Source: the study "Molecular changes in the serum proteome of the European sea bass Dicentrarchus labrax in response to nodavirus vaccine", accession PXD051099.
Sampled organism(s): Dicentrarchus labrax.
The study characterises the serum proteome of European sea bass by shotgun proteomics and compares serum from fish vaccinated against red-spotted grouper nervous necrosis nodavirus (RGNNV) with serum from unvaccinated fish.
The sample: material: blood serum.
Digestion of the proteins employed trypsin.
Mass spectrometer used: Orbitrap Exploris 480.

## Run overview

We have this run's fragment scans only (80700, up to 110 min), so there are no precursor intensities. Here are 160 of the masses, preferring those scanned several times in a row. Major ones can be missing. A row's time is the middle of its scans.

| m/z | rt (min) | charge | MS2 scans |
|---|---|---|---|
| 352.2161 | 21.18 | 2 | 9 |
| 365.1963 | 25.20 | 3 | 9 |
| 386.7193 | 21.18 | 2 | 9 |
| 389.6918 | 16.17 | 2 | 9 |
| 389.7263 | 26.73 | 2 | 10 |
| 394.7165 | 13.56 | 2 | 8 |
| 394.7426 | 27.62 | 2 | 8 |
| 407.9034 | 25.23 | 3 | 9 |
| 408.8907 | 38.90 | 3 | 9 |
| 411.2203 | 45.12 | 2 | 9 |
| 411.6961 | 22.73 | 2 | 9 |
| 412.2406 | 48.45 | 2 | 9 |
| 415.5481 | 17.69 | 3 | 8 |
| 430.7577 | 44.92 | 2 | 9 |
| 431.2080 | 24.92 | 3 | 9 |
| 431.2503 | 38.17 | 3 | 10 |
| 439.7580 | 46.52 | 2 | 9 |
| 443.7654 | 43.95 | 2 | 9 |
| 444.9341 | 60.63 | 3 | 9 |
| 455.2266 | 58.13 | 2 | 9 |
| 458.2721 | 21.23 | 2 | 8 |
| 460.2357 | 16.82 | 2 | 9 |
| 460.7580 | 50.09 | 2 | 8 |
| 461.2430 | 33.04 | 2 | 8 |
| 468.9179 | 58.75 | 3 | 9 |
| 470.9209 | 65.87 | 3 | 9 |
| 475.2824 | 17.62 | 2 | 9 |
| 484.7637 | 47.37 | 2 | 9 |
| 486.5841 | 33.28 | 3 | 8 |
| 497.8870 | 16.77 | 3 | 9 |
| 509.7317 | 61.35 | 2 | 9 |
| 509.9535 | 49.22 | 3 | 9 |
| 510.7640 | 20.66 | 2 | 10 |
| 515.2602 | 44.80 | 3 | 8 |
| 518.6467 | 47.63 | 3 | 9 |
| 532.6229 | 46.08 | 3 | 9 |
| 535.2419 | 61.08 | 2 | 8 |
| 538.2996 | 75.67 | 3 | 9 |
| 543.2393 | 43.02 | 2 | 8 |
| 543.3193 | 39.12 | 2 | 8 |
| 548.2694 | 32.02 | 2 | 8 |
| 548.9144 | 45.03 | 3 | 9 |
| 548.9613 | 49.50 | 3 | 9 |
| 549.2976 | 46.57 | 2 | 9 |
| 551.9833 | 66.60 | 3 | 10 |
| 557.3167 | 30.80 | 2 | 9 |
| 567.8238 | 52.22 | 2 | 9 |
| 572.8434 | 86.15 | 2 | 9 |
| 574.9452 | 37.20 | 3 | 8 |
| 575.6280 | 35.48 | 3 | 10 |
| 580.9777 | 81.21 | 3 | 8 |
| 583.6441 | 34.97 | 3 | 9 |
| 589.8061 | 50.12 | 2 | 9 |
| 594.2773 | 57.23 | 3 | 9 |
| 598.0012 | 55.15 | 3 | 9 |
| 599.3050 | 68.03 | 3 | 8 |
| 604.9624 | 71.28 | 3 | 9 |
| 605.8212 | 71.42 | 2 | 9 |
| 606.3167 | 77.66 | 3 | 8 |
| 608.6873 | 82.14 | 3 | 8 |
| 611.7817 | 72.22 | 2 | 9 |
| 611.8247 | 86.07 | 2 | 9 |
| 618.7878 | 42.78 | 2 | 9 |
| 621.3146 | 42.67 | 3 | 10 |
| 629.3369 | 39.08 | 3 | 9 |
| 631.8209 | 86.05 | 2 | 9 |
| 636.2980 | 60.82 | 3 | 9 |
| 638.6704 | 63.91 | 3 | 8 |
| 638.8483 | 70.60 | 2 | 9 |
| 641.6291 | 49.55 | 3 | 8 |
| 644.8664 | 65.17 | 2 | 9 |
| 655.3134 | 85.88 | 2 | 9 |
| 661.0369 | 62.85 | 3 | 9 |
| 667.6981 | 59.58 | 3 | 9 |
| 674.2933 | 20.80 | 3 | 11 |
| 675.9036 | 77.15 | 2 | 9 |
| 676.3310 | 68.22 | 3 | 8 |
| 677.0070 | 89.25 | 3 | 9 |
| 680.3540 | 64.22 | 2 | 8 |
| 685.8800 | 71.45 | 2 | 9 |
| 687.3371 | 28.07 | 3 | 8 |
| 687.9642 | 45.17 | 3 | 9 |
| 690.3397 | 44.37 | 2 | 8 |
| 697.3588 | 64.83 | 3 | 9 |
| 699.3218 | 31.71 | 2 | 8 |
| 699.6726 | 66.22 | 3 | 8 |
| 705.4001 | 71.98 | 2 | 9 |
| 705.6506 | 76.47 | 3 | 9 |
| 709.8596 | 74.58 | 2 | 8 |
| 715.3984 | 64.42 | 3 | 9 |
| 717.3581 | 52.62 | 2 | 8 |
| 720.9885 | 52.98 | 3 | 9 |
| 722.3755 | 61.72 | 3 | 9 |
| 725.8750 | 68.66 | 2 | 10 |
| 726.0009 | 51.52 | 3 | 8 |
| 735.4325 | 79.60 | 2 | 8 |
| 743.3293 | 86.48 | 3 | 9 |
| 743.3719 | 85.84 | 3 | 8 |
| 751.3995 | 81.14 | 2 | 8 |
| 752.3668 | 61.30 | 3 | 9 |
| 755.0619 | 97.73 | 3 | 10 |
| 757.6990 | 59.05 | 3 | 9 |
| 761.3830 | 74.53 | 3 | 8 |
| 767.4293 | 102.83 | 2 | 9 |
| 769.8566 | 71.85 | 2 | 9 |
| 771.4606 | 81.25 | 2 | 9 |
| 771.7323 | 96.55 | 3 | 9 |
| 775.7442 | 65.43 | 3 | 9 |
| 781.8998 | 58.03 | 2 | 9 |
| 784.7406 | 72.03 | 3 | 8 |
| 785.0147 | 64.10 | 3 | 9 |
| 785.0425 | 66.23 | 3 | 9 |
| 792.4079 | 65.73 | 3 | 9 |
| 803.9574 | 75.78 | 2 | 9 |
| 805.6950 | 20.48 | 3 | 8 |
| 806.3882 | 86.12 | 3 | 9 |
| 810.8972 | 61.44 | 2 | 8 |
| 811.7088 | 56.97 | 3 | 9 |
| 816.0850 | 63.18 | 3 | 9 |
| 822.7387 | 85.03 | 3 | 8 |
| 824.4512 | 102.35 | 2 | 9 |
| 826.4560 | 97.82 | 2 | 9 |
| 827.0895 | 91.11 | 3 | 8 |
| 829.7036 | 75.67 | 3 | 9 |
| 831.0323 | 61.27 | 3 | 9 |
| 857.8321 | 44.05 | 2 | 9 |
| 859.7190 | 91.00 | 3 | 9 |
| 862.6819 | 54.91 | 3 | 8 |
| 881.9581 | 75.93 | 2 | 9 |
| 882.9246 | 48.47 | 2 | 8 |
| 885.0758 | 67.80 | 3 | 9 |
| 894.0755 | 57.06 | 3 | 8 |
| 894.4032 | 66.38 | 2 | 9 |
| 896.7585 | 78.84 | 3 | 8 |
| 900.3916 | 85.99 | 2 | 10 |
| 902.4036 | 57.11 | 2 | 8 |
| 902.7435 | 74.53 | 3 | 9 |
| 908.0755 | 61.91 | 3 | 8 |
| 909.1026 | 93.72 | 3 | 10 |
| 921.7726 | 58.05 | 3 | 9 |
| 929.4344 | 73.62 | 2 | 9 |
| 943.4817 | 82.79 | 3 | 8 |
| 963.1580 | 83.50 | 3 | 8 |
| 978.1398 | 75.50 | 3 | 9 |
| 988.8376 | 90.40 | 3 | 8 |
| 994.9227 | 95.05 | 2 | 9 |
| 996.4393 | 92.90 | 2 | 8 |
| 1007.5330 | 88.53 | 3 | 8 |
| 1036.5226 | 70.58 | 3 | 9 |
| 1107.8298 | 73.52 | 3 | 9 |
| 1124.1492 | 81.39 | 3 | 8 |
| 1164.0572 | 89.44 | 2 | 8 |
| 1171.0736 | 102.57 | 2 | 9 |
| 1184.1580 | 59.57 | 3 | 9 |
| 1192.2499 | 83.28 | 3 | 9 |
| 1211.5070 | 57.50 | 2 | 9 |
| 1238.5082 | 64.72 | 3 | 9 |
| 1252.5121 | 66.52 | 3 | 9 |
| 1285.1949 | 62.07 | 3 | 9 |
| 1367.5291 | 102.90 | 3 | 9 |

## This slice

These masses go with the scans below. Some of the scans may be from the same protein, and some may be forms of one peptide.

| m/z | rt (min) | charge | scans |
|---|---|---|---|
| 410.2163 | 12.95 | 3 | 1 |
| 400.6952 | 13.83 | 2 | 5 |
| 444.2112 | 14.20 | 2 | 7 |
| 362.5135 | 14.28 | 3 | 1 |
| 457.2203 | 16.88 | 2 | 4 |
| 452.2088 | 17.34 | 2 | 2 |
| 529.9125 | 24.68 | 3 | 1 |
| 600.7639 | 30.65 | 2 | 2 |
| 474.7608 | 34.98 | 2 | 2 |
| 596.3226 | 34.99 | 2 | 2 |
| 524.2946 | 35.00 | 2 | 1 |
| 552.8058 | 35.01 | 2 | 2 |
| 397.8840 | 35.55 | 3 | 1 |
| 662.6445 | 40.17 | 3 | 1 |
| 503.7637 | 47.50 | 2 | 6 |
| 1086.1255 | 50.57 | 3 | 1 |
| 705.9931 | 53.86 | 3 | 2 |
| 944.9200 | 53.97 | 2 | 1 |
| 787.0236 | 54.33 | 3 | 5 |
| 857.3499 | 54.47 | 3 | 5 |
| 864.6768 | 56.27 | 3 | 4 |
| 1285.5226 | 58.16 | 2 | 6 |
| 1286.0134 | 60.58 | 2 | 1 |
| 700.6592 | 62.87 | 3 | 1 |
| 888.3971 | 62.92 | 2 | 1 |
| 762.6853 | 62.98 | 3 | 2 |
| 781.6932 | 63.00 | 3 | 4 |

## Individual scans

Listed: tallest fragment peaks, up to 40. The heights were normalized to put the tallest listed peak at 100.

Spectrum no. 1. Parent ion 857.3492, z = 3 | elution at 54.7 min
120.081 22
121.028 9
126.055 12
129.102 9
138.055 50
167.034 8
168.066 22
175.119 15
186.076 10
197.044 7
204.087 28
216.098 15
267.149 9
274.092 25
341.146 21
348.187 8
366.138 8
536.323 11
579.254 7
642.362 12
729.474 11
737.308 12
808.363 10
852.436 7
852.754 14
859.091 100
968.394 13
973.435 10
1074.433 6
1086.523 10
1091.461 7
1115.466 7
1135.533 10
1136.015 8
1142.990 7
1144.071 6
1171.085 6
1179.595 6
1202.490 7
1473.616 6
Peptide call: FFSSGC[+57.0215]APGADPSSSFC[+57.0215]TQC[+57.0215]AGSGK
Confidence in the match: 0.90
Ion assignments: imm. F 120.08 | y1-H2O 129.10 | a2 267.15 | y4 348.19 | y6 579.25 | y14²⁺ 737.31 | y8 808.36 | y9 968.39 | y10 1115.47 | y11 1202.49 | y14 1473.62

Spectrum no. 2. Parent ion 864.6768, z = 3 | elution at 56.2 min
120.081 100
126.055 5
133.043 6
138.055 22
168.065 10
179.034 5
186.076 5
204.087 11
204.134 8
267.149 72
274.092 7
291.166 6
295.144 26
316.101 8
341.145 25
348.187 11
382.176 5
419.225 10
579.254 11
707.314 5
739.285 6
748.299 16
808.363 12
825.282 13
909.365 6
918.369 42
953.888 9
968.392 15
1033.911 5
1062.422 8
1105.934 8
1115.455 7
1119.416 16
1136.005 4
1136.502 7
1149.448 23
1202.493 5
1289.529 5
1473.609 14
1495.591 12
Against scan 1, the neutral mass is about 21.98 Da heavier. The peaks in common include that scan's y4, y6, y8, y9, y10, y11 and y14.
Peptide call: FFSSGC[+57.0215]APGADPSSSFC[+57.0215]TQC[+57.0215]AGSGK with a sodium ion in place of a proton (+21.982 Da) (unlocalised)
Confidence in the match: 0.90
Ion assignments: imm. F 120.08 | imm. C(cam) 133.04 | y2 204.13 | a2 267.15 | y3 291.17 | b2 295.14 | y4 348.19 | b3 382.18 | y5 419.23 | y6 579.25 | y7 707.31 | b7-H2O 739.29 | y8 808.36 | y18-H2O²⁺ 909.37 | y18²⁺ 918.37 | y19²⁺ 953.89 | y9 968.39 | y20²⁺ 1033.91 | y21²⁺ 1062.42 | y22²⁺ 1105.93 | y10 1115.46 | b11 1119.42 | y23²⁺ 1149.45 | y11 1202.49 | y12 1289.53 | y14 1473.61

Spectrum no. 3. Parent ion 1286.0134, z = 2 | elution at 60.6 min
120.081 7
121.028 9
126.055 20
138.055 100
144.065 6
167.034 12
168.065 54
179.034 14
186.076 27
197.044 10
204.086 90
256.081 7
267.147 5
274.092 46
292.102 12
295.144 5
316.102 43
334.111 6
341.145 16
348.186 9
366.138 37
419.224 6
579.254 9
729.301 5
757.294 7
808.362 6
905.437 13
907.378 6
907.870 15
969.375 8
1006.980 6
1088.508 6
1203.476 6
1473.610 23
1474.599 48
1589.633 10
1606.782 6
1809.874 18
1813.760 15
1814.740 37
Compared with scan 1, the neutral mass is about 0.99 Da heavier. Recurring here: that scan's y4 and y6. Moved by the same mass: that scan's y9 to 969.38, y11 to 1203.48, y14 to 1474.60.
Peptide call: FFSSGC[+57.0215]APGADPSSSFC[+57.0215]TQ[+0.9840]C[+57.0215]AGSGK
Confidence in the match: 0.85
Ion assignments: imm. F 120.08 | a2 267.15 | b2 295.14 | int. PGAD 341.15 | y4 348.19 | y5 419.22 | y6 579.25 | a7 729.30 | b7 757.29 | y18²⁺ 907.87 | y9 969.38 | y11 1203.48 | y14 1474.60 | y15 1589.63 | y18 1814.74

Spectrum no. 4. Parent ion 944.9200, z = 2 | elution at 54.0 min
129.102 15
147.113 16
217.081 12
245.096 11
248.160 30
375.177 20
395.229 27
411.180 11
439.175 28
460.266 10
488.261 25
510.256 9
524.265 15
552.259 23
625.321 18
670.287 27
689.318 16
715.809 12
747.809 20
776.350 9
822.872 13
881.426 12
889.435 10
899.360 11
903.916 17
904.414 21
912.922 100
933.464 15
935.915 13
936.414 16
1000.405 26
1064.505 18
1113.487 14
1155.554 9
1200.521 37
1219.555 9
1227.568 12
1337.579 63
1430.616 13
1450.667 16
Peptide call: PM[+15.9949]GHIHSITNDC[+57.0215]DFTK
Confidence in the match: 0.90
Not ruled out: P[+15.9949]MGHIHSITNDC[+57.0215]DFTK [0.05]
The fragments leave the site open.
Ion assignments for the first candidate: y1-H2O 129.10 | y1 147.11 | b2 245.10 | y2 248.16 | b4-CH4SO 375.18 | y3 395.23 | a4 411.18 | b4 439.18 | b5-CH4SO 488.26 | y4 510.26 | a5 524.27 | b5 552.26 | b6-CH4SO 625.32 | y5 670.29 | b6 689.32 | b13²⁺ 747.81 | b7 776.35 | y14²⁺ 822.87 | b8 889.44 | y7 899.36 | prec-CH4SO²⁺ 912.92 | prec-H2O²⁺ 935.92 | prec-NH3²⁺ 936.41 | y8 1000.41 | y9 1113.49 | b11-CH4SO 1155.55 | y10 1200.52 | b11 1219.56 | y11 1337.58 | b13-CH4SO 1430.62 | y12 1450.67

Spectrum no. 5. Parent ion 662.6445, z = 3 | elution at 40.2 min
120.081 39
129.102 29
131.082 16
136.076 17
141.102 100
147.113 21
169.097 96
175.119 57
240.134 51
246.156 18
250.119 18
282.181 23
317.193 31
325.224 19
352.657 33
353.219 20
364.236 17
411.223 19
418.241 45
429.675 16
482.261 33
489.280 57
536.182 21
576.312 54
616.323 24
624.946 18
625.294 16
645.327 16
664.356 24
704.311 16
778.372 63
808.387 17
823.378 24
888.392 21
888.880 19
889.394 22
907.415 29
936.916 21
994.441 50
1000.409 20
Peptide call: IPMGHIHSITNDC[+57.0215]DFTK
Confidence in the match: 0.75
Ion assignments: imm. F 120.08 | y1-H2O 129.10 | y1 147.11 | y15²⁺ 888.39 | y16²⁺ 936.92 | y8 1000.41

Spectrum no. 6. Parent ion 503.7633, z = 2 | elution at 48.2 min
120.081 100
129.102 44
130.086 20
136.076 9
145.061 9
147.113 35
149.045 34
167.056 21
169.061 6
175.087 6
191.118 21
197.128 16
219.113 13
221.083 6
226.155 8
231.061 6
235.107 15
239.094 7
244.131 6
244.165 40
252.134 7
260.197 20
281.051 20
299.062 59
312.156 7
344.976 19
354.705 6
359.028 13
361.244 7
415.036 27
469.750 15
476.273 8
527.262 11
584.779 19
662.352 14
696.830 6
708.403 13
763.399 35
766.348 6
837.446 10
Peptide call: SGVTWDTLK
Confidence in the match: 0.99
Ion assignments: y1-H2O 129.10 | y1-NH3 130.09 | b2 145.06 | y1 147.11 | b3 244.13 | y2 260.20 | y3 361.24 | y4 476.27 | y5 662.35 | y6 763.40

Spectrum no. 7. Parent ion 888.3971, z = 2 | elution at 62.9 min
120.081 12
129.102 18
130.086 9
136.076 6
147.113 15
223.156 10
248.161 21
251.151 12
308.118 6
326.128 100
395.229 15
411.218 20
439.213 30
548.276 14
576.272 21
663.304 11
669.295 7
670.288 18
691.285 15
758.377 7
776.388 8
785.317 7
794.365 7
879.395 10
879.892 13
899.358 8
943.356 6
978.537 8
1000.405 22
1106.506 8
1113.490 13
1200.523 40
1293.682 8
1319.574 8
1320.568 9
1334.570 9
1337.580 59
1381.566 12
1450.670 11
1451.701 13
Compared with scan 4, this peptide measures about 113.05 Da lighter. Recurring here: that scan's y3, y5, y7, y8, y9, y10, y11 and y12. Shifted by that mass: that scan's b4 to 326.13 (b3 here), b5 to 439.21 (b4 here), b6 to 576.27 (b5 here), b7 to 663.30 (b6 here), b8 to 776.39 (b7 here).
Peptide call: MGHIHSITNDC[+57.0215]DFTK
Confidence in the match: 0.99
Ion assignments: imm. F 120.08 | y1-H2O 129.10 | y1-NH3 130.09 | y1 147.11 | int. HI-CO 223.16 | y2 248.16 | int. HI 251.15 | b3-H2O 308.12 | b3 326.13 | y3 395.23 | a4 411.22 | b4 439.21 | a5 548.28 | b5 576.27 | b6 663.30 | y11²⁺ 669.30 | y5 670.29 | b12²⁺ 691.29 | b7-H2O 758.38 | b7 776.39 | y6 785.32 | y13²⁺ 794.37 | prec-H2O²⁺ 879.40 | prec-NH3²⁺ 879.89 | y7 899.36 | y8 1000.41 | b10 1106.51 | y9 1113.49 | y10 1200.52 | y11-H2O 1319.57 | y11-H2O M+1 1320.57 | y11 1337.58 | b12 1381.57 | y12 1450.67

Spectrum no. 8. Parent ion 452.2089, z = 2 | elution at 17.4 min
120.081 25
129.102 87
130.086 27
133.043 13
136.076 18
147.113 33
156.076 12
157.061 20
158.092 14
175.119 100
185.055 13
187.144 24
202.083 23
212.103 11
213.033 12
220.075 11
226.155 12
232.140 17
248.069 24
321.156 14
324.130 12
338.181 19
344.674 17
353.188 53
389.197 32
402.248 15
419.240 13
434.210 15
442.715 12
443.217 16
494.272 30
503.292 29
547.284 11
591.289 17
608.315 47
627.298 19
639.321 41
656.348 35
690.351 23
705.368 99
Peptide call: SC[+57.0215]H[+15.9949]TGLGR
Confidence in the match: 0.90
Ion assignments: imm. C(cam) 133.04 | y1-NH3 158.09 | y1 175.12 | a2 220.08 | y2 232.14 | b2 248.07 | y4 402.25 | y5 503.29 | y6-NH3 639.32 | y6 656.35

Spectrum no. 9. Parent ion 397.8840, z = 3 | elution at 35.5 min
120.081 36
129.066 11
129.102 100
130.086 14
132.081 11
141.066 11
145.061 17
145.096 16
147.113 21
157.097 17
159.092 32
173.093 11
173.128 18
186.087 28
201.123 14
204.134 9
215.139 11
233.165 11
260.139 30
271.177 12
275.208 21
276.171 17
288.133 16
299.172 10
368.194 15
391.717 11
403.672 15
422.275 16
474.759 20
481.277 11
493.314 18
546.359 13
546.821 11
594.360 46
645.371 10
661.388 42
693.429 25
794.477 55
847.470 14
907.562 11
Compared with scan 6, this peptide measures about 185.12 Da heavier. The peaks in common include scan 6's b2 and y1. Shifted by that mass: that scan's y3 to 546.36 (y5 here), y4 to 661.39 (y6 here), y5 to 847.47 (y7 here).
Peptide call: SGVTWDTLKGK
Confidence in the match: 0.99
Ion assignments: y1-H2O 129.10 | y1-NH3 130.09 | b2 145.06 | y1 147.11 | imm. W 159.09 | y2 204.13 | y8²⁺ 474.76 | y5 546.36 | y6 661.39 | y7 847.47

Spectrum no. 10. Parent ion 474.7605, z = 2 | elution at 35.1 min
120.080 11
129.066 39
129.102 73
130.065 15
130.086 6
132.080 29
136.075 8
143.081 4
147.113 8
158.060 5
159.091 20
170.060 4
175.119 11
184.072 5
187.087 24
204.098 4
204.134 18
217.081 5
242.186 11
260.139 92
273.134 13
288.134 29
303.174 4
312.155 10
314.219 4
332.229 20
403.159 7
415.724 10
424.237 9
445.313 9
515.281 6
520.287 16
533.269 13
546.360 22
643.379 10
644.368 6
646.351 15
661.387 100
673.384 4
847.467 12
Relative to scan 9, the neutral mass is about 243.12 Da lighter. The peaks in common include scan 9's y1, y2, y5, y6 and y7.
Peptide call: TWDTLKGK
Confidence in the match: 0.99
Ion assignments: y1-H2O 129.10 | y1-NH3 130.09 | y1 147.11 | imm. W 159.09 | y2 204.13 | int. DT 217.08 | int. LK 242.19 | a2 260.14 | b2 288.13 | y3-H2O 314.22 | y3 332.23 | b3 403.16 | y7-NH3²⁺ 415.72 | y7²⁺ 424.24 | y4 445.31 | y5 546.36 | y6-H2O 643.38 | y6 661.39 | y7 847.47

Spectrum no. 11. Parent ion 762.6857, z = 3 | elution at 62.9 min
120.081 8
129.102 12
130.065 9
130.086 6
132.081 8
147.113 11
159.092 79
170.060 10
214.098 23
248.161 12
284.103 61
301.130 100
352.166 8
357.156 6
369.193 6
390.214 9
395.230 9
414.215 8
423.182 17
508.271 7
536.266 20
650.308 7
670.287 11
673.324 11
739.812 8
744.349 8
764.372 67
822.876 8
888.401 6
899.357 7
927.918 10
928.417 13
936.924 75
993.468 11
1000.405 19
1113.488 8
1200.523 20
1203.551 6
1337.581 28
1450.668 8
Against scan 7, this peptide measures about 510.26 Da heavier. The peaks in common include that scan's y3, y5, y7, y8, y9, y10, y11 and y12.
Peptide call: WNIPMGHIHSITNDC[+57.0215]DFTK
Confidence in the match: 0.99
Ion assignments: imm. F 120.08 | y1-H2O 129.10 | y1-NH3 130.09 | y1 147.11 | imm. W 159.09 | y2 248.16 | b2-NH3 284.10 | b2 301.13 | y3 395.23 | b3 414.22 | int. PMGH 423.18 | int. PMGHI 536.27 | y5 670.29 | int. PMGHIH 673.32 | y14²⁺ 822.88 | y15²⁺ 888.40 | y7 899.36 | y16-H2O²⁺ 927.92 | y16-NH3²⁺ 928.42 | y16²⁺ 936.92 | y17²⁺ 993.47 | y8 1000.41 | y9 1113.49 | y10 1200.52 | y11 1337.58 | y12 1450.67

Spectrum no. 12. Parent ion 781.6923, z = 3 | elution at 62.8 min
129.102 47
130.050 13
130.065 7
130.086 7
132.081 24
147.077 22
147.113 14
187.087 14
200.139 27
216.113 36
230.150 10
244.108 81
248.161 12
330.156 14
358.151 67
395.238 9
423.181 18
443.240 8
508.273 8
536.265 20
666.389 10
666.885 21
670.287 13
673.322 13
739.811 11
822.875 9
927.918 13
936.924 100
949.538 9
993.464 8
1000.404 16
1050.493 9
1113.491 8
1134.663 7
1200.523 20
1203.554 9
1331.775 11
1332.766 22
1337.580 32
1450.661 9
Relative to scan 11, this peptide measures about 57.02 Da heavier. Shared peaks include scan 11's y8, y9, y10, y11, y12, y14²⁺, y16²⁺ and y17²⁺. Moved by the same mass: scan 11's b2 to 358.15 (b3 here).
Peptide call: GWNIPMGHIHSITNDC[+57.0215]DFTK
Confidence in the match: 0.99
Ion assignments: y1-H2O 129.10 | y1-NH3 130.09 | y1 147.11 | a2 216.11 | y2-H2O 230.15 | b2 244.11 | y2 248.16 | a3 330.16 | b3 358.15 | int. PMGH 423.18 | int. PMGHI 536.27 | y5 670.29 | int. PMGHIH 673.32 | y14²⁺ 822.88 | y16-H2O²⁺ 927.92 | y16²⁺ 936.92 | y17²⁺ 993.46 | y8 1000.40 | y18²⁺ 1050.49 | y9 1113.49 | y10 1200.52 | y11 1337.58 | y12 1450.66

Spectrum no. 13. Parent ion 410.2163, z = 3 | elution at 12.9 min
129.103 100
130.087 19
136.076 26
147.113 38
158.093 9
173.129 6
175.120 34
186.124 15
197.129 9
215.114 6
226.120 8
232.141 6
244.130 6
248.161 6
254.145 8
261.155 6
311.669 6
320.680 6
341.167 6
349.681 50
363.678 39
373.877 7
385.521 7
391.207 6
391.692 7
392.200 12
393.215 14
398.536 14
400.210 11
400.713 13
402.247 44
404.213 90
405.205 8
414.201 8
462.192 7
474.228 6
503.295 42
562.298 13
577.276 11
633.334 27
Relative to scan 8, the neutral mass is about 325.22 Da heavier. The peaks in common include that scan's y1, y2, y4 and y5.
Peptide call: GKRSC[+57.0215]HTGLGR
Confidence in the match: 0.99
Ion assignments: y1-NH3 158.09 | y1 175.12 | b2 186.12 | y2-NH3 215.11 | y2 232.14 | y6²⁺ 320.68 | b6²⁺ 363.68 | y10³⁺ 391.21 | y7-H2O²⁺ 391.69 | y4 402.25 | prec-H2O³⁺ 404.21 | b7²⁺ 414.20 | y5 503.30

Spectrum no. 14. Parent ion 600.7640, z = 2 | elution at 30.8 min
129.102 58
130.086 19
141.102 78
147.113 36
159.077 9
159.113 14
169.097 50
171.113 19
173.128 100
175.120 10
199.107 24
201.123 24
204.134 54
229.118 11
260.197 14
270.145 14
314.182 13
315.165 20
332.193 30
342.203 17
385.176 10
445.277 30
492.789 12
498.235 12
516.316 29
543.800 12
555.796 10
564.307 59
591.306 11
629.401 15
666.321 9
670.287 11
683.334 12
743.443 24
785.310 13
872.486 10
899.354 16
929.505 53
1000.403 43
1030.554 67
Compared with scan 7, the neutral mass is about 575.27 Da lighter. The peaks in common include that scan's y1, y5, y6, y7 and y8. Shifted by that mass: that scan's b7 to 201.12 (b2 here).
Peptide call: SITNDC[+57.0215]DFTK
Confidence in the match: 0.99
Ion assignments: y1-H2O 129.10 | y1-NH3 130.09 | y1 147.11 | a2 173.13 | b2 201.12 | y5 670.29 | y6 785.31 | y7 899.35 | y8 1000.40

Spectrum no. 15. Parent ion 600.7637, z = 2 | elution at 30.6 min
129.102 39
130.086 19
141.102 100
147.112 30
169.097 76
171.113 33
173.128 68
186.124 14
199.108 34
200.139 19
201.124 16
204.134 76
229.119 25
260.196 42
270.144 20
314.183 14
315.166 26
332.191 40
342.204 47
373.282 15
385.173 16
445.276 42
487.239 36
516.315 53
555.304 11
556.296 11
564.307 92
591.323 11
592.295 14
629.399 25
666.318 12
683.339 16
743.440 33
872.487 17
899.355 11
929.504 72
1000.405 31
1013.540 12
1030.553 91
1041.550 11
Same precursor as scan 14 and at about the same time. Recurring here: scan 14's b2, y1, y7 and y8.
Peptide call: SITNDC[+57.0215]DFTK
Confidence in the match: 0.75
Ion assignments: y1-H2O 129.10 | y1-NH3 130.09 | y1 147.11 | a2 173.13 | b2 201.12 | y7 899.36 | y8 1000.41

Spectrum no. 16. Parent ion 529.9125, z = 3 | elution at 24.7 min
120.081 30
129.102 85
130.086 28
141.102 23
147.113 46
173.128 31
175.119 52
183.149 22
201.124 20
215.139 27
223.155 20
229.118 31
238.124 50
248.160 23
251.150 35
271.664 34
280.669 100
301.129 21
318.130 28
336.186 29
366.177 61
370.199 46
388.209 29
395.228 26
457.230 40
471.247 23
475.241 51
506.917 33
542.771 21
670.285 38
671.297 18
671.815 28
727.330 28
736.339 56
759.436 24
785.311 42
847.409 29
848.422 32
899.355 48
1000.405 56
Against scan 7, this peptide measures about 188.06 Da lighter. Shared peaks include scan 7's y1, y2, y3, y5, y6, y7 and y8. Moved by the same mass: scan 7's b4 to 251.15 (b2 here), b5 to 388.21 (b3 here), b6 to 475.24 (b4 here).
Peptide call: HIHSITNDC[+57.0215]DFTK
Confidence in the match: 0.99
Ion assignments: imm. F 120.08 | y1-H2O 129.10 | y1-NH3 130.09 | y1 147.11 | int. SI-CO 173.13 | int. SI 201.12 | int. IT 215.14 | a2 223.16 | b4-H2O²⁺ 229.12 | b4²⁺ 238.12 | y2 248.16 | b2 251.15 | b6-H2O²⁺ 336.19 | b3-H2O 370.20 | b3 388.21 | y3 395.23 | b4-H2O 457.23 | b4 475.24 | y5 670.29 | y6 785.31 | y7 899.36 | y8 1000.41

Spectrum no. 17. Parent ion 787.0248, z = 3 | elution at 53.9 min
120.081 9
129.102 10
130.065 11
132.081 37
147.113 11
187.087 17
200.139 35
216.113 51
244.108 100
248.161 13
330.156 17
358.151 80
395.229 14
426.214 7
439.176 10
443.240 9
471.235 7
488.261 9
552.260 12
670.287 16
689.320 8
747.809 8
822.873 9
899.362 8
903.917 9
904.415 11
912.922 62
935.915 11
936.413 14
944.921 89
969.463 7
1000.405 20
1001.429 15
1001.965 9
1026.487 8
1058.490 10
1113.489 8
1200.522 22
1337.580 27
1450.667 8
Against scan 12, this peptide measures about 16.00 Da heavier. Shared peaks include scan 12's y2, y5, y8, y9, y10, y11, y12 and y14²⁺. Moved by the same mass, divided by the ion's charge: that scan's y16²⁺ to 944.92, y18²⁺ to 1058.49.
Peptide call: GWNIPM[+15.9949]GHIHSITNDC[+57.0215]DFTK
Confidence in the match: 0.90
Not ruled out: GWNIP[+15.9949]MGHIHSITNDC[+57.0215]DFTK [0.05]
The fragments leave the site open.
Ion assignments for the first candidate: imm. F 120.08 | y1-H2O 129.10 | y1 147.11 | a2 216.11 | b2 244.11 | y2 248.16 | a3 330.16 | b3 358.15 | y3 395.23 | int. PM[+15.9949]GH 439.18 | a4 443.24 | b4 471.24 | int. PM[+15.9949]GHI 552.26 | y5 670.29 | int. PM[+15.9949]GHIH 689.32 | y14²⁺ 822.87 | y7 899.36 | y16-CH4SO²⁺ 912.92 | y16-H2O²⁺ 935.92 | y16-NH3²⁺ 936.41 | y16²⁺ 944.92 | y8 1000.41 | y18-CH4SO²⁺ 1026.49 | y18²⁺ 1058.49 | y9 1113.49 | y10 1200.52 | y11 1337.58 | y12 1450.67

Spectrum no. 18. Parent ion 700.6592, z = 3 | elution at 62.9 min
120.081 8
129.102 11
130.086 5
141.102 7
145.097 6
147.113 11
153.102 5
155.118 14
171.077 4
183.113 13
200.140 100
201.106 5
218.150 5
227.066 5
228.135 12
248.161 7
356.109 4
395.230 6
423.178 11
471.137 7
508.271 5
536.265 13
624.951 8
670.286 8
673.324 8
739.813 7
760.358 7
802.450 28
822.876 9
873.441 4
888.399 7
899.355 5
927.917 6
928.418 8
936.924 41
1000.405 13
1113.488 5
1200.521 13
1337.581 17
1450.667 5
Compared with scan 11, this peptide measures about 186.08 Da lighter. Shared peaks include that scan's y8, y9, y10, y11, y12, y14²⁺, y15²⁺ and y16²⁺. Moved by the same mass: that scan's b3 to 228.14 (b2 here).
Peptide call: NIPMGHIHSITNDC[+57.0215]DFTK
Confidence in the match: 0.99
Ion assignments: imm. F 120.08 | y1-H2O 129.10 | y1-NH3 130.09 | y1 147.11 | a2 200.14 | b2 228.14 | y2 248.16 | y3 395.23 | int. PMGHI 536.27 | y16³⁺ 624.95 | y5 670.29 | int. PMGHIH 673.32 | y14²⁺ 822.88 | y15²⁺ 888.40 | y7 899.36 | y16-H2O²⁺ 927.92 | y16-NH3²⁺ 928.42 | y16²⁺ 936.92 | y8 1000.41 | y9 1113.49 | y10 1200.52 | y11 1337.58 | y12 1450.67

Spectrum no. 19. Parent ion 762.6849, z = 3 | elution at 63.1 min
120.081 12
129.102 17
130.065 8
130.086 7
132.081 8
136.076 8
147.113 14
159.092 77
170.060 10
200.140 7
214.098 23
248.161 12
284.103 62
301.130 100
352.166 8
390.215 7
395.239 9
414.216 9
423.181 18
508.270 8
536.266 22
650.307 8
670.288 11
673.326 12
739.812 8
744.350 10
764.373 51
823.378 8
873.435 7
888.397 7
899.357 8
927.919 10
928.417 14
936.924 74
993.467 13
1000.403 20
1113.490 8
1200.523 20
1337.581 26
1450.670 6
Same precursor as scan 11 and at about the same time. Shared peaks include that scan's y8, y9, y10, y11, y12, y15²⁺, y16²⁺ and y17²⁺.
Peptide call: WNIPMGHIHSITNDC[+57.0215]DFTK
Confidence in the match: 0.99
Ion assignments: imm. F 120.08 | y1-H2O 129.10 | y1-NH3 130.09 | y1 147.11 | imm. W 159.09 | y2 248.16 | b2-NH3 284.10 | b2 301.13 | b3 414.22 | int. PMGH 423.18 | int. PMGHI 536.27 | y5 670.29 | int. PMGHIH 673.33 | y15²⁺ 888.40 | y7 899.36 | y16-H2O²⁺ 927.92 | y16-NH3²⁺ 928.42 | y16²⁺ 936.92 | y17²⁺ 993.47 | y8 1000.40 | y9 1113.49 | y10 1200.52 | y11 1337.58 | y12 1450.67

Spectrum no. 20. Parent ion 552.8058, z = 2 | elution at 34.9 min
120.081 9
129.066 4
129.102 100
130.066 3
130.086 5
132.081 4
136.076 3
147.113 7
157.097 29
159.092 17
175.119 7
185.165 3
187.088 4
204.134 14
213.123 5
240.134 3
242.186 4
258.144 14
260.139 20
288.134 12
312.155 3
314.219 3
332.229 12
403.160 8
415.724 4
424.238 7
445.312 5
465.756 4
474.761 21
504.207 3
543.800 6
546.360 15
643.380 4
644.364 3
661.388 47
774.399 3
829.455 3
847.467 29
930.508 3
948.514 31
Relative to scan 9, the neutral mass is about 87.03 Da lighter. The peaks in common include that scan's y1, y2, y5, y6, y7 and y8²⁺.
Peptide call: GVTWDTLKGK
Confidence in the match: 0.99
Ion assignments: a2 129.10 | y1-NH3 130.09 | y1 147.11 | b2 157.10 | imm. W 159.09 | y2 204.13 | b3-H2O 240.13 | int. LK 242.19 | b3 258.14 | int. TW-CO 260.14 | int. TW 288.13 | y3-H2O 314.22 | y3 332.23 | int. TWD 403.16 | y7-NH3²⁺ 415.72 | y7²⁺ 424.24 | y4 445.31 | y8-H2O²⁺ 465.76 | y8²⁺ 474.76 | int. TWDT 504.21 | prec-H2O²⁺ 543.80 | y5 546.36 | y6-H2O 643.38 | y6-NH3 644.36 | y6 661.39 | y7-H2O 829.46 | y7 847.47 | y8-H2O 930.51 | y8 948.51

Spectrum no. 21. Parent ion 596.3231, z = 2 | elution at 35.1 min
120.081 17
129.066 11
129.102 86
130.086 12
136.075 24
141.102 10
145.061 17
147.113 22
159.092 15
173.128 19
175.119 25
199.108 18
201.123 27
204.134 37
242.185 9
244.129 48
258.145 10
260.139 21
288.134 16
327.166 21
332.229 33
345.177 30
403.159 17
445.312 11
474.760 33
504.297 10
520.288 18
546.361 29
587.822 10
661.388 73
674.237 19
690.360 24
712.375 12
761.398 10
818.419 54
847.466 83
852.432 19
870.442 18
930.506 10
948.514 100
Same neutral mass as scan 9, at another charge and at about the same time. Shared peaks include scan 9's b2, y1, y2, y5, y6, y7 and y8²⁺.
Peptide call: SGVTWDTLKGK
Confidence in the match: 0.99
Ion assignments: y1-H2O 129.10 | y1-NH3 130.09 | b2 145.06 | y1 147.11 | imm. W 159.09 | int. VT-CO 173.13 | int. VT 201.12 | y2 204.13 | int. LK 242.19 | b3 244.13 | int. GVT 258.15 | int. TW-CO 260.14 | int. TW 288.13 | b4-H2O 327.17 | y3 332.23 | b4 345.18 | int. TWD 403.16 | y4 445.31 | y8²⁺ 474.76 | y5 546.36 | y6 661.39 | y7 847.47 | y8-H2O 930.51 | y8 948.51

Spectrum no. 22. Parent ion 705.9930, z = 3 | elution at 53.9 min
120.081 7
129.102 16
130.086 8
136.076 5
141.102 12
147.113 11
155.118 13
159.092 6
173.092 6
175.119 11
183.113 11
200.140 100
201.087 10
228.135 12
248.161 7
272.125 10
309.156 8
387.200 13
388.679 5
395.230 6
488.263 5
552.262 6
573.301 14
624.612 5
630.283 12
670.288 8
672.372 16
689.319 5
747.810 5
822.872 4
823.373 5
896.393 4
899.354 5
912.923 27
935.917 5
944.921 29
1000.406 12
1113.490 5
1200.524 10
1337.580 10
Compared with scan 18, this peptide measures about 16.00 Da heavier. Recurring here: that scan's y3, y5, y7, y8, y9, y10, y11 and y14²⁺. Moved by the same mass, divided by the ion's charge: that scan's y15²⁺ to 896.39, y16²⁺ to 944.92, y16³⁺ to 630.28.
Peptide call: NIPM[+15.9949]GHIHSITNDC[+57.0215]DFTK
Confidence in the match: 0.95
Ion assignments: imm. F 120.08 | y1-H2O 129.10 | y1-NH3 130.09 | y1 147.11 | a2 200.14 | b2 228.14 | y2 248.16 | y3 395.23 | int. PM[+15.9949]GHI 552.26 | y16³⁺ 630.28 | y5 670.29 | int. PM[+15.9949]GHIH 689.32 | y14²⁺ 822.87 | y14²⁺ M+1 823.37 | y15²⁺ 896.39 | y7 899.35 | y16-CH4SO²⁺ 912.92 | y16-H2O²⁺ 935.92 | y16²⁺ 944.92 | y8 1000.41 | y9 1113.49 | y10 1200.52 | y11 1337.58

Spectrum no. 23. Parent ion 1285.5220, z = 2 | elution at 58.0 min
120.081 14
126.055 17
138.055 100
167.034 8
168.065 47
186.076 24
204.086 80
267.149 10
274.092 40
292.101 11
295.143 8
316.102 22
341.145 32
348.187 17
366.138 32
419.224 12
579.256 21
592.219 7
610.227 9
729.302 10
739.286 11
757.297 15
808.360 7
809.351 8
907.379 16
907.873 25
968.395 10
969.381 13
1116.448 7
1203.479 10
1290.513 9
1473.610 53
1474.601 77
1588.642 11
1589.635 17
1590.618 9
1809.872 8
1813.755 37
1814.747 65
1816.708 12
Same neutral mass as scan 1, in a different charge state, but 3 min later. The peaks in common include scan 1's y4, y6, y8, y9 and y14.
Peptide call: FFSSGC[+57.0215]APGADPSSSFC[+57.0215]TQC[+57.0215]AGSGK
Confidence in the match: 0.90
Ion assignments: imm. F 120.08 | a2 267.15 | b2 295.14 | int. PGAD 341.15 | y4 348.19 | y5 419.22 | y6 579.26 | a7 729.30 | b7-H2O 739.29 | b7 757.30 | y8 808.36 | y18²⁺ 907.38 | y18²⁺ M+1 907.87 | y9 968.40 | y24-NH3²⁺ 1203.48 | y14 1473.61 | y15 1588.64 | y15 M+1 1589.64 | y18 1813.76 | y18 M+1 1814.75

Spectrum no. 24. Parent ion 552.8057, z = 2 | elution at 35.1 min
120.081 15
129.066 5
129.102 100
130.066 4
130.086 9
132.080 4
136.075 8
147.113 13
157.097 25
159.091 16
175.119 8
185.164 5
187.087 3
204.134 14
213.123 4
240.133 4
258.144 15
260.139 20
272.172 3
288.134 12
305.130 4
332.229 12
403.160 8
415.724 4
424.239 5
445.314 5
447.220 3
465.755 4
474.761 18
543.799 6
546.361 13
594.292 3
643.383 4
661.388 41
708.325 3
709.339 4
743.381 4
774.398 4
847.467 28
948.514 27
The same precursor as scan 20 and at about the same time. Recurring here: that scan's y3, y4, y5, y6, y7, y7²⁺, y8 and y8²⁺.
Peptide call: GVTWDTLKGK
Confidence in the match: 0.99
Ion assignments: a2 129.10 | y1-NH3 130.09 | y1 147.11 | b2 157.10 | imm. W 159.09 | y2 204.13 | b3-H2O 240.13 | b3 258.14 | int. TW-CO 260.14 | int. TW 288.13 | y3 332.23 | int. TWD 403.16 | y7-NH3²⁺ 415.72 | y7²⁺ 424.24 | y4 445.31 | y8-H2O²⁺ 465.76 | y8²⁺ 474.76 | prec-H2O²⁺ 543.80 | y5 546.36 | y6-H2O 643.38 | y6 661.39 | y7 847.47 | y8 948.51

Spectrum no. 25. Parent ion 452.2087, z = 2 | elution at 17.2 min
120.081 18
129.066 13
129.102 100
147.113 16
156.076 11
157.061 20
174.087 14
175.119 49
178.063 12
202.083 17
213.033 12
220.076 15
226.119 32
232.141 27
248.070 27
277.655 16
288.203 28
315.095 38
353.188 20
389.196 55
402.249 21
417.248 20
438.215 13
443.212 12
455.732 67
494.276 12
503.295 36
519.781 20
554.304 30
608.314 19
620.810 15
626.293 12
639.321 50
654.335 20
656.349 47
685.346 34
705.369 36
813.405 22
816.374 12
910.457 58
The same precursor as scan 8 and at about the same time. Shared peaks include scan 8's b2, y1, y2, y4, y5 and y6.
Peptide call: SC[+57.0215]H[+15.9949]TGLGR
Confidence in the match: 0.90
Ion assignments: y1 175.12 | a2 220.08 | y2 232.14 | b2 248.07 | y4 402.25 | y5 503.30 | y6-NH3 639.32 | y6 656.35 | y7 816.37

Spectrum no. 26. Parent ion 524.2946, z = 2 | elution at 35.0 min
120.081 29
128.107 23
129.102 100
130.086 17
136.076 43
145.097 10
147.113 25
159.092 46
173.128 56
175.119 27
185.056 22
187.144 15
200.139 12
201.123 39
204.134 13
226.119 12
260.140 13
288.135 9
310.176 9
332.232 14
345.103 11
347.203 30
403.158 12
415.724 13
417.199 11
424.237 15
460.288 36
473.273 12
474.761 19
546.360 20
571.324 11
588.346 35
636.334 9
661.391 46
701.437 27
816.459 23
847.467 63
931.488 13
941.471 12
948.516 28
Relative to scan 24, the neutral mass is about 57.02 Da lighter. Shared peaks include scan 24's y2, y3, y5, y6, y7, y7²⁺, y8 and y8²⁺. Shifted by that mass: that scan's b3 to 201.12 (b2 here).
Peptide call: VTWDTLKGK
Confidence in the match: 0.99
Ion assignments: y1-H2O 129.10 | y1-NH3 130.09 | y1 147.11 | imm. W 159.09 | a2 173.13 | b2 201.12 | y2 204.13 | int. TW-CO 260.14 | int. TW 288.14 | y3 332.23 | int. TWD 403.16 | y7-NH3²⁺ 415.72 | y7²⁺ 424.24 | y8²⁺ 474.76 | y5 546.36 | y6 661.39 | y7 847.47 | y8-NH3 931.49 | y8 948.52

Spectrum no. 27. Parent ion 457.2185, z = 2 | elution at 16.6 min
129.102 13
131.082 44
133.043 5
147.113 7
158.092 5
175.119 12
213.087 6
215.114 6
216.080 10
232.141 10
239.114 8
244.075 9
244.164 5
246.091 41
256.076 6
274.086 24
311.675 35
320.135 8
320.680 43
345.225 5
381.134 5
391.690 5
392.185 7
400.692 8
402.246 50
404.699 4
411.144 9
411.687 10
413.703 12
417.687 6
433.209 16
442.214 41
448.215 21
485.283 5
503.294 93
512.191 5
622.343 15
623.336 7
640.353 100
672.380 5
Against scan 8, this peptide measures about 10.02 Da heavier. Shared peaks include that scan's y1, y2, y4 and y5.
Peptide call: [+26.0157]-SC[+57.0215]HTGLGR
Confidence in the match: 0.90
Ion assignments: imm. C(cam) 133.04 | y1-NH3 158.09 | y1 175.12 | y2-NH3 215.11 | y2 232.14 | int. HT 239.11 | a2 246.09 | b2-H2O 256.08 | b2 274.09 | y6-H2O²⁺ 311.68 | y6²⁺ 320.68 | y3 345.23 | y7-H2O²⁺ 391.69 | y7-NH3²⁺ 392.19 | y7²⁺ 400.69 | y4 402.25 | b3 411.14 | prec-H2O²⁺ 448.22 | y5-H2O 485.28 | y5 503.29 | b4 512.19 | y6-H2O 622.34 | y6 640.35

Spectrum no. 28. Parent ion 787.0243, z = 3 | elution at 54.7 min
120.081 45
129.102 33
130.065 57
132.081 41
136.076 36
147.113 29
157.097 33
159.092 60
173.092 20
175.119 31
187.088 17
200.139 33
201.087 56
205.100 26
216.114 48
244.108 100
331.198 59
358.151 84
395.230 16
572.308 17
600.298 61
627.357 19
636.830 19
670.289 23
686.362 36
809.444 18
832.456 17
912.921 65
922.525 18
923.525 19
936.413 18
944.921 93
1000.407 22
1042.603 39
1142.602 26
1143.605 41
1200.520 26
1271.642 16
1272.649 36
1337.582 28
Same precursor as scan 17. Shared peaks include that scan's b3, y1, y3, y5, y8, y10, y11 and y16²⁺.
Peptide call: GWNIPM[+15.9949]GHIHSITNDC[+57.0215]DFTK
Confidence in the match: 0.80
Not ruled out: GWNIPMGH[+15.9949]IHSITNDC[+57.0215]DFTK [0.05]
The fragments leave the site open.
Ion assignments for the first candidate: imm. F 120.08 | y1-H2O 129.10 | y1 147.11 | imm. W 159.09 | a2 216.11 | b2 244.11 | b3 358.15 | y3 395.23 | y5 670.29 | y16-CH4SO²⁺ 912.92 | y16-NH3²⁺ 936.41 | y16²⁺ 944.92 | y8 1000.41 | y10 1200.52 | y11 1337.58

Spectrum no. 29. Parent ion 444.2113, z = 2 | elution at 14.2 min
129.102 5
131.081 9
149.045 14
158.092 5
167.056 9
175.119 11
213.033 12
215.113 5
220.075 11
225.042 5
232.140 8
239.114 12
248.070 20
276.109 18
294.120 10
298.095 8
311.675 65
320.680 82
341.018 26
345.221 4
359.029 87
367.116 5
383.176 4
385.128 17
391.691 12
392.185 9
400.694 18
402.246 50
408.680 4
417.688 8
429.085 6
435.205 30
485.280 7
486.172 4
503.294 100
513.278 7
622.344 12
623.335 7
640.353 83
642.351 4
Relative to scan 25, the neutral mass is about 15.99 Da lighter. The peaks in common include that scan's b2, y1, y2, y4 and y5. Moved by the same mass: scan 25's y6 to 640.35.
Peptide call: SC[+57.0215]HTGLGR
Confidence in the match: 0.99
Ion assignments: y1-NH3 158.09 | y1 175.12 | y2-NH3 215.11 | a2 220.08 | y2 232.14 | int. HT 239.11 | b2 248.07 | int. C[+57.0215]H 298.10 | y6-H2O²⁺ 311.68 | y6²⁺ 320.68 | y3 345.22 | b3-H2O 367.12 | b3 385.13 | y7-H2O²⁺ 391.69 | y7-NH3²⁺ 392.19 | y7²⁺ 400.69 | y4 402.25 | prec-H2O²⁺ 435.21 | y5-H2O 485.28 | b4 486.17 | y5 503.29 | y6-H2O 622.34 | y6 640.35

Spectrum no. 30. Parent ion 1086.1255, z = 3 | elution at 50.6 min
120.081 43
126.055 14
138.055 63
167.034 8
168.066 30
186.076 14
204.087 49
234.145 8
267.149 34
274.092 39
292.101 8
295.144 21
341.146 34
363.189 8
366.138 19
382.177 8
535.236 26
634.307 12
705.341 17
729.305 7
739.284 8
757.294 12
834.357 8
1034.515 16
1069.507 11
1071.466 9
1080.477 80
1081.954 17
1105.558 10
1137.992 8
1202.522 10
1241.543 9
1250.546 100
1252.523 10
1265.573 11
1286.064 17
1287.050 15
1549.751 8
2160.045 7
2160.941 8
Against scan 23, this peptide measures about 686.33 Da heavier. Shared peaks include that scan's b2 and b7. Shifted by that mass, divided by the ion's charge: that scan's y4 to 1034.52 (y11 here), y5 to 1105.56 (y12 here), y6 to 1265.57 (y13 here), y18²⁺ to 1250.55 (y25²⁺ here).
Peptide call: FFSSGC[+57.0215]APGADPSSSFC[+57.0215]TQC[+57.0215]AGSGKAVGDESK
Confidence in the match: 0.90
Ion assignments: imm. F 120.08 | y2 234.15 | a2 267.15 | b2 295.14 | int. PGAD 341.15 | y3 363.19 | b3 382.18 | y5 535.24 | y6 634.31 | y7 705.34 | a7 729.31 | b7-H2O 739.28 | b7 757.29 | y11 1034.52 | y21-H2O²⁺ 1071.47 | y21²⁺ 1080.48 | y12 1105.56 | y22²⁺ 1137.99 | y25-H2O²⁺ 1241.54 | y25²⁺ 1250.55 | y13 1265.57 | y26²⁺ 1286.06

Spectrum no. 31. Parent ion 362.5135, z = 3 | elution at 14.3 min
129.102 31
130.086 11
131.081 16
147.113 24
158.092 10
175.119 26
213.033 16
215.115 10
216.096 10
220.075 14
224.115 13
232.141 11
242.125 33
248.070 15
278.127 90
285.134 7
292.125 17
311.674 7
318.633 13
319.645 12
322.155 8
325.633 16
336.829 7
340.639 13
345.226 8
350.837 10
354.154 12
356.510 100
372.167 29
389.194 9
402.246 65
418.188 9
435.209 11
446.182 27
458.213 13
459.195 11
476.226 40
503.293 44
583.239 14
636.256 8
Relative to scan 13, the neutral mass is about 143.11 Da lighter. Shared peaks include scan 13's y1, y2, y4 and y5. Moved by the same mass, divided by the ion's charge: that scan's b6²⁺ to 292.13 (b4²⁺ here).
Peptide call: [+42.0106]-RSC[+57.0215]HTGLGR
Confidence in the match: 0.85
Ion assignments: y1-NH3 158.09 | y1 175.12 | y2-NH3 215.12 | int. SC[+57.0215]-CO 220.08 | y2 232.14 | int. SC[+57.0215] 248.07 | b4²⁺ 292.13 | y6-H2O²⁺ 311.67 | y3 345.23 | prec-H2O³⁺ 356.51 | y4 402.25 | a3 418.19 | y8-H2O²⁺ 435.21 | b3 446.18 | y5 503.29 | b4 583.24

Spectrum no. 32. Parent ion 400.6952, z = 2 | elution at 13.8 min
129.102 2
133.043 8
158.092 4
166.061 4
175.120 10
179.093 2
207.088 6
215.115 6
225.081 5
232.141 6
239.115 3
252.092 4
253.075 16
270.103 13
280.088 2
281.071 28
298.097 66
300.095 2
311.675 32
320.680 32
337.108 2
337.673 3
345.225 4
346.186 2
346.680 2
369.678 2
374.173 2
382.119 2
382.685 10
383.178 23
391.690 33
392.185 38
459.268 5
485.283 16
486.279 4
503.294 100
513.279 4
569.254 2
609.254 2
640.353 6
Against scan 29, this peptide measures about 87.03 Da lighter. The peaks in common include that scan's y1, y2, y3, y5, y6 and y6²⁺. Moved by the same mass: scan 29's b3 to 298.10 (b2 here).
Peptide call: C[+57.0215]HTGLGR
Confidence in the match: 0.98
Ion assignments: a1 133.04 | y1-NH3 158.09 | y1 175.12 | y2-NH3 215.12 | y2 232.14 | int. HT 239.12 | a2 270.10 | b2-H2O 280.09 | b2 298.10 | y6-H2O²⁺ 311.68 | y6²⁺ 320.68 | y3 345.23 | prec-H2O²⁺ 391.69 | prec-NH3²⁺ 392.19 | y5-H2O 485.28 | y5 503.29 | b5 569.25 | y6 640.35

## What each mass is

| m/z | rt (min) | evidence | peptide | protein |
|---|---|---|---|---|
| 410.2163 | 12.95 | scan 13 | GKRSC[+57.0215]HTGLGR | Serotransferrin (A0A8C4EEN9) |
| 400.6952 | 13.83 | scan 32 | C[+57.0215]HTGLGR | Serotransferrin (A0A8C4EEN9) |
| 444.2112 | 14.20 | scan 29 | SC[+57.0215]HTGLGR | Serotransferrin (A0A8C4EEN9) |
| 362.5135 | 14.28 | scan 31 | [+42.0106]-RSC[+57.0215]HTGLGR | Serotransferrin (A0A8C4EEN9) |
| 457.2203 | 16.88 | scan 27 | [+26.0157]-SC[+57.0215]HTGLGR | Serotransferrin (A0A8C4EEN9) |
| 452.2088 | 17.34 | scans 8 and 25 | SC[+57.0215]H[+15.9949]TGLGR | Serotransferrin (A0A8C4EEN9) |
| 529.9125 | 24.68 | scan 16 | HIHSITNDC[+57.0215]DFTK | Serotransferrin (A0A8C4EEN9) |
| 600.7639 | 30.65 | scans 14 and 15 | SITNDC[+57.0215]DFTK | Serotransferrin (A0A8C4EEN9) |
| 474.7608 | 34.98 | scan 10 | TWDTLKGK | Serotransferrin (A0A8C4EEN9) |
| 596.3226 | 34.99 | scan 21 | SGVTWDTLKGK | Serotransferrin (A0A8C4EEN9) |
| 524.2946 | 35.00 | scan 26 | VTWDTLKGK | Serotransferrin (A0A8C4EEN9) |
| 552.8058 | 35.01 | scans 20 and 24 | GVTWDTLKGK | Serotransferrin (A0A8C4EEN9) |
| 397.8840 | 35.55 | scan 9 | SGVTWDTLKGK | Serotransferrin (A0A8C4EEN9) |
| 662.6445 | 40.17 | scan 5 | IPMGHIHSITNDC[+57.0215]DFTK (uncertain) | Serotransferrin (A0A8C4EEN9), if the peptide is right |
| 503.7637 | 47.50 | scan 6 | SGVTWDTLK | Serotransferrin (A0A8C4EEN9) |
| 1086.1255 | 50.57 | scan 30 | FFSSGC[+57.0215]APGADPSSSFC[+57.0215]TQC[+57.0215]AGSGKAVGDESK | Serotransferrin (A0A8C4EEN9) |
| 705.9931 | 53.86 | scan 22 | NIPM[+15.9949]GHIHSITNDC[+57.0215]DFTK | Serotransferrin (A0A8C4EEN9) |
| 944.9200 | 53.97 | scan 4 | PM[+15.9949]GHIHSITNDC[+57.0215]DFTK (site uncertain) | Serotransferrin (A0A8C4EEN9) |
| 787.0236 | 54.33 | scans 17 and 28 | GWNIPM[+15.9949]GHIHSITNDC[+57.0215]DFTK (site uncertain) | Serotransferrin (A0A8C4EEN9) |
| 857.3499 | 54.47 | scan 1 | FFSSGC[+57.0215]APGADPSSSFC[+57.0215]TQC[+57.0215]AGSGK | Serotransferrin (A0A8C4EEN9) |
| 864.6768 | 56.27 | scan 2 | FFSSGC[+57.0215]APGADPSSSFC[+57.0215]TQC[+57.0215]AGSGK and a sodium ion in place of a proton (+21.982 Da), position not fixed by the fragments | Serotransferrin (A0A8C4EEN9) |
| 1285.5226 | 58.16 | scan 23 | FFSSGC[+57.0215]APGADPSSSFC[+57.0215]TQC[+57.0215]AGSGK | Serotransferrin (A0A8C4EEN9) |
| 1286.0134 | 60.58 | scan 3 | FFSSGC[+57.0215]APGADPSSSFC[+57.0215]TQ[+0.9840]C[+57.0215]AGSGK | Serotransferrin (A0A8C4EEN9) |
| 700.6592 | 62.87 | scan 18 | NIPMGHIHSITNDC[+57.0215]DFTK | Serotransferrin (A0A8C4EEN9) |
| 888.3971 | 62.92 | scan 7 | MGHIHSITNDC[+57.0215]DFTK | Serotransferrin (A0A8C4EEN9) |
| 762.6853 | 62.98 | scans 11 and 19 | WNIPMGHIHSITNDC[+57.0215]DFTK | Serotransferrin (A0A8C4EEN9) |
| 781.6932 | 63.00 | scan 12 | GWNIPMGHIHSITNDC[+57.0215]DFTK | Serotransferrin (A0A8C4EEN9) |

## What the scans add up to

- Scans 1, 2, 3, 4, 6, 7, 8, 9, 10, 11, 12, 13, 14, 16, 17, 18, 19, 20, 21, 22, 23, 24, 25, 26, 27, 28, 29, 30, 31 and 32: 18 peptides of Serotransferrin (A0A8C4EEN9). These scans cover residues 433-452 and 455-506 of its 685 residues. Scans 5 and 15 may belong here too.